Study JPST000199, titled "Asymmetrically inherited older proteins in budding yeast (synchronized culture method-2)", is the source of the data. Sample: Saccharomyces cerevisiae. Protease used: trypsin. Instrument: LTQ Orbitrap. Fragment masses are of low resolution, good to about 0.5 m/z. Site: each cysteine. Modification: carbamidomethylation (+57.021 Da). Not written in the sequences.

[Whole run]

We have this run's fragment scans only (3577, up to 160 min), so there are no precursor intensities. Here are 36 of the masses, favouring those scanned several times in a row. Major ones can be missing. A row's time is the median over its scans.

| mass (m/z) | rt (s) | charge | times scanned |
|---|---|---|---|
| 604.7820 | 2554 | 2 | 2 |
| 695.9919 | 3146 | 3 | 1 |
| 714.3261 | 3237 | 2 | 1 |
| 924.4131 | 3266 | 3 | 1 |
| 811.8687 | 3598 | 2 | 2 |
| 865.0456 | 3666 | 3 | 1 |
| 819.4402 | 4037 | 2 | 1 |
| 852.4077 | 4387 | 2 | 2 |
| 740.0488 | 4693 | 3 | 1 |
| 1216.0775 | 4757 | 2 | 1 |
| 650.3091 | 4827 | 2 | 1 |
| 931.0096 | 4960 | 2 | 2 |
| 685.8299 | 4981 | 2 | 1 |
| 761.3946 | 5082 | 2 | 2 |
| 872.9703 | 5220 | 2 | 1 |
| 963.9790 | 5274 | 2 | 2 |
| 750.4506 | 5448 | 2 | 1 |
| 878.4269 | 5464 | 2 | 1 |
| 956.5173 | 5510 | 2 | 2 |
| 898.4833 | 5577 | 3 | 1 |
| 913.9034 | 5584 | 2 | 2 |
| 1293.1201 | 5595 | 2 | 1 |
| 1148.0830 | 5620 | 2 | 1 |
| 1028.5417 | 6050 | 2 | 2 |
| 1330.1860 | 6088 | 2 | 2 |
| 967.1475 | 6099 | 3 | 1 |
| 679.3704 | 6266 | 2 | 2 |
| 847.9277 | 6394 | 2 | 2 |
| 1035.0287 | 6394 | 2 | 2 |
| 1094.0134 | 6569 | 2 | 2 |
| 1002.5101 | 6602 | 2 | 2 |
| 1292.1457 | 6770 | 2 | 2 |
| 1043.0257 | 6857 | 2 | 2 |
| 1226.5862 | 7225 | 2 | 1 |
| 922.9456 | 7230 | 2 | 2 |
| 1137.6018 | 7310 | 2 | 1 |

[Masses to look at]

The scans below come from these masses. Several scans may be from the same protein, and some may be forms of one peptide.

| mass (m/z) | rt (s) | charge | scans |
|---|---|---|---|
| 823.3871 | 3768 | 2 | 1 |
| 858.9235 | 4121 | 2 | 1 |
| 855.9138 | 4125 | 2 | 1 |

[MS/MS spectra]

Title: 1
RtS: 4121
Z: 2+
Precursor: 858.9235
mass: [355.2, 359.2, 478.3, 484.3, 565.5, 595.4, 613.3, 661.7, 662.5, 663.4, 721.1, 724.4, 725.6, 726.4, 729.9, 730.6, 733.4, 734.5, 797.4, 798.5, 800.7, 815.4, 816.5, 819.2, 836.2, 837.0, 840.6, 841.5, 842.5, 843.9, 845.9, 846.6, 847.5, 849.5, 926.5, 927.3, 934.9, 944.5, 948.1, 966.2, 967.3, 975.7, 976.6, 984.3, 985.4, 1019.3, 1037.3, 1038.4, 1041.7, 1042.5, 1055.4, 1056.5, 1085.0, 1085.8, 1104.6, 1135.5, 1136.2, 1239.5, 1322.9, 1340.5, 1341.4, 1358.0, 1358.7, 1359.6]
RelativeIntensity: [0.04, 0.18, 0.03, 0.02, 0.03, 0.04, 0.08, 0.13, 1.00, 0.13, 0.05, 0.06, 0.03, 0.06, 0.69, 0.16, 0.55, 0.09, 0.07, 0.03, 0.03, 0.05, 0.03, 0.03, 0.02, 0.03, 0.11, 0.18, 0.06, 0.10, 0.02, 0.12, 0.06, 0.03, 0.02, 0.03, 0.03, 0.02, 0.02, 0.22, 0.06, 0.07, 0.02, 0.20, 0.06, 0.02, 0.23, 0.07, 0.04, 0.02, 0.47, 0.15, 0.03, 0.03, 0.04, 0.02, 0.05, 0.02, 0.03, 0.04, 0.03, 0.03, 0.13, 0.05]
Match: EEPEQEEIAPSLPSR[+6.0201] - firm
Protein: Actin-binding protein (ABP1, P15891)
Peak annotations: 478.3 [y4], 565.5 [y5], 595.4 [b5-H2O], 613.3 [b5], 662.5 [y6], 663.4 [y6 iso1], 724.4 [b6-H2O], 725.6 [b6-H2O iso1], 729.9 [y13^2+], 733.4 [y7], 734.5 [y7 iso1], 846.6 [y8], 847.5 [y8 iso1], 975.7 [y9], 976.6 [y9 iso1], 984.3 [b8], 985.4 [b8 iso1], 1037.3 [b9-H2O], 1055.4 [b9], 1056.5 [b9 iso1], 1104.6 [y10], 1135.5 [b10-NH3], 1239.5 [b11]

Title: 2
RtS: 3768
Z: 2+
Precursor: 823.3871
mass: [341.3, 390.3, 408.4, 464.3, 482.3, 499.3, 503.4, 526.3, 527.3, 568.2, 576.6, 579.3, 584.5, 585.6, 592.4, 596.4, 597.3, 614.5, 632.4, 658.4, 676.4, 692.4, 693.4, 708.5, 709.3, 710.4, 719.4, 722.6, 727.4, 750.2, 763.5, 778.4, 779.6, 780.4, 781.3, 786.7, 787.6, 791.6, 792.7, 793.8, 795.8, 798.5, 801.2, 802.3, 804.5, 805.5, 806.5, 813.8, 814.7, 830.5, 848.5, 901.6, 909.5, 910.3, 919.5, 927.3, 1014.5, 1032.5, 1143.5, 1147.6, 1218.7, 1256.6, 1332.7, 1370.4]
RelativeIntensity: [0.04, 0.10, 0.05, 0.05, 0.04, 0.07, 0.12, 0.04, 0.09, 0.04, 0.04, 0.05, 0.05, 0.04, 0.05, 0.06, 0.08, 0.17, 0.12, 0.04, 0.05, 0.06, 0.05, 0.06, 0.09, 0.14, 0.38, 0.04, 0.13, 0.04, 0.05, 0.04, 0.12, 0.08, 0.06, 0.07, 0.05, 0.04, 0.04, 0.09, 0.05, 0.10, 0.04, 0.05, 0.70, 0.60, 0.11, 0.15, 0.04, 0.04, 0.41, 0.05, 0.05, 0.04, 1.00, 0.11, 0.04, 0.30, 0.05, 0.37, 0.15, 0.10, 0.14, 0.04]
Match: SPENADIAESEINTR - firm
Protein: Pre-rRNA-processing protein FHL1 (FHL1, P39521)
Peak annotations: 390.3 [y3], 482.3 [b5-NH3], 499.3 [b5], 503.4 [y4], 596.4 [b6-H2O], 597.3 [b6-NH3], 614.5 [y5-H2O or b6], 632.4 [y5], 709.3 [b7-H2O], 710.4 [b7-NH3], 719.4 [y6], 727.4 [b7], 798.5 [b8], 830.5 [y7-H2O], 848.5 [y7], 901.6 [y8-H2O], 909.5 [b9-H2O], 919.5 [y8], 927.3 [b9], 1014.5 [b10], 1032.5 [y9], 1143.5 [b11], 1147.6 [y10], 1218.7 [y11], 1256.6 [b12], 1332.7 [y12]

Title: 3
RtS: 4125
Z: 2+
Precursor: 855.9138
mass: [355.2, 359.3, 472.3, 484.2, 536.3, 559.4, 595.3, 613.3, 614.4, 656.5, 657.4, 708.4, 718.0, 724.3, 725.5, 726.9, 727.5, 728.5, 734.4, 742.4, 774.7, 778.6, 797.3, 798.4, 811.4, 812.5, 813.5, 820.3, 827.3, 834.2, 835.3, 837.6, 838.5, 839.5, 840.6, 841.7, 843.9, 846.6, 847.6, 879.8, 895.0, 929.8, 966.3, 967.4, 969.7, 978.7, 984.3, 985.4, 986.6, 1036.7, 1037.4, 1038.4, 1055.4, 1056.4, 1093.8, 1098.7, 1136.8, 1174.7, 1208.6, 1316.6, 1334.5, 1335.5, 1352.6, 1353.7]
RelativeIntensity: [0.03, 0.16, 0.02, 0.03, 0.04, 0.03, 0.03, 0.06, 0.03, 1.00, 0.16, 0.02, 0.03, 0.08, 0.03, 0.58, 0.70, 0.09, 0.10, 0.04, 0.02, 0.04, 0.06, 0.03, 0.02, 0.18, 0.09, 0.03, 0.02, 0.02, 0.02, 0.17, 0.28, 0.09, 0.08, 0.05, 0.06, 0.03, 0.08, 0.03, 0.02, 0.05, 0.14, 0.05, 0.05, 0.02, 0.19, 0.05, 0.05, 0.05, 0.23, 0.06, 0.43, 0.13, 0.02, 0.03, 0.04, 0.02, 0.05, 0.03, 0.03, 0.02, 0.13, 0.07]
Compared with scan 1, the neutral mass is about 6.02 Da lighter. Recurring here: scan 1's b5, b8 and b9. Moved by the same mass: that scan's y4 to 472.3, y5 to 559.4, y6 to 656.5, y7 to 727.5, y9 to 969.7.
Match: EEPEQEEIAPSLPSR - firm
Protein: Actin-binding protein (ABP1, P15891)
Peak annotations: 359.3 [y3], 472.3 [y4], 559.4 [y5], 595.3 [b5-H2O], 613.3 [b5], 614.4 [b5 iso1], 656.5 [y6], 657.4 [y6 iso1], 724.3 [b6-H2O], 726.9 [y13^2+], 727.5 [y7], 728.5 [y7 iso1], 742.4 [b6], 966.3 [b8-H2O], 969.7 [y9], 984.3 [b8], 985.4 [b8 iso1], 1037.4 [b9-H2O], 1055.4 [b9], 1056.4 [b9 iso1], 1098.7 [y10], 1208.6 [y11-H2O], 1352.6 [b12], 1353.7 [b12 iso1]

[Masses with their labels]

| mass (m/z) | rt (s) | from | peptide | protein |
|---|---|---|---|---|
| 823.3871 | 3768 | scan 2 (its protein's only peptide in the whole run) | SPENADIAESEINTR | FHL1 (rests on one peptide) |
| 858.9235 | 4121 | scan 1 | EEPEQEEIAPSLPSR[+6.0201] | ABP1 |
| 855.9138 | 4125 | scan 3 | EEPEQEEIAPSLPSR | ABP1 |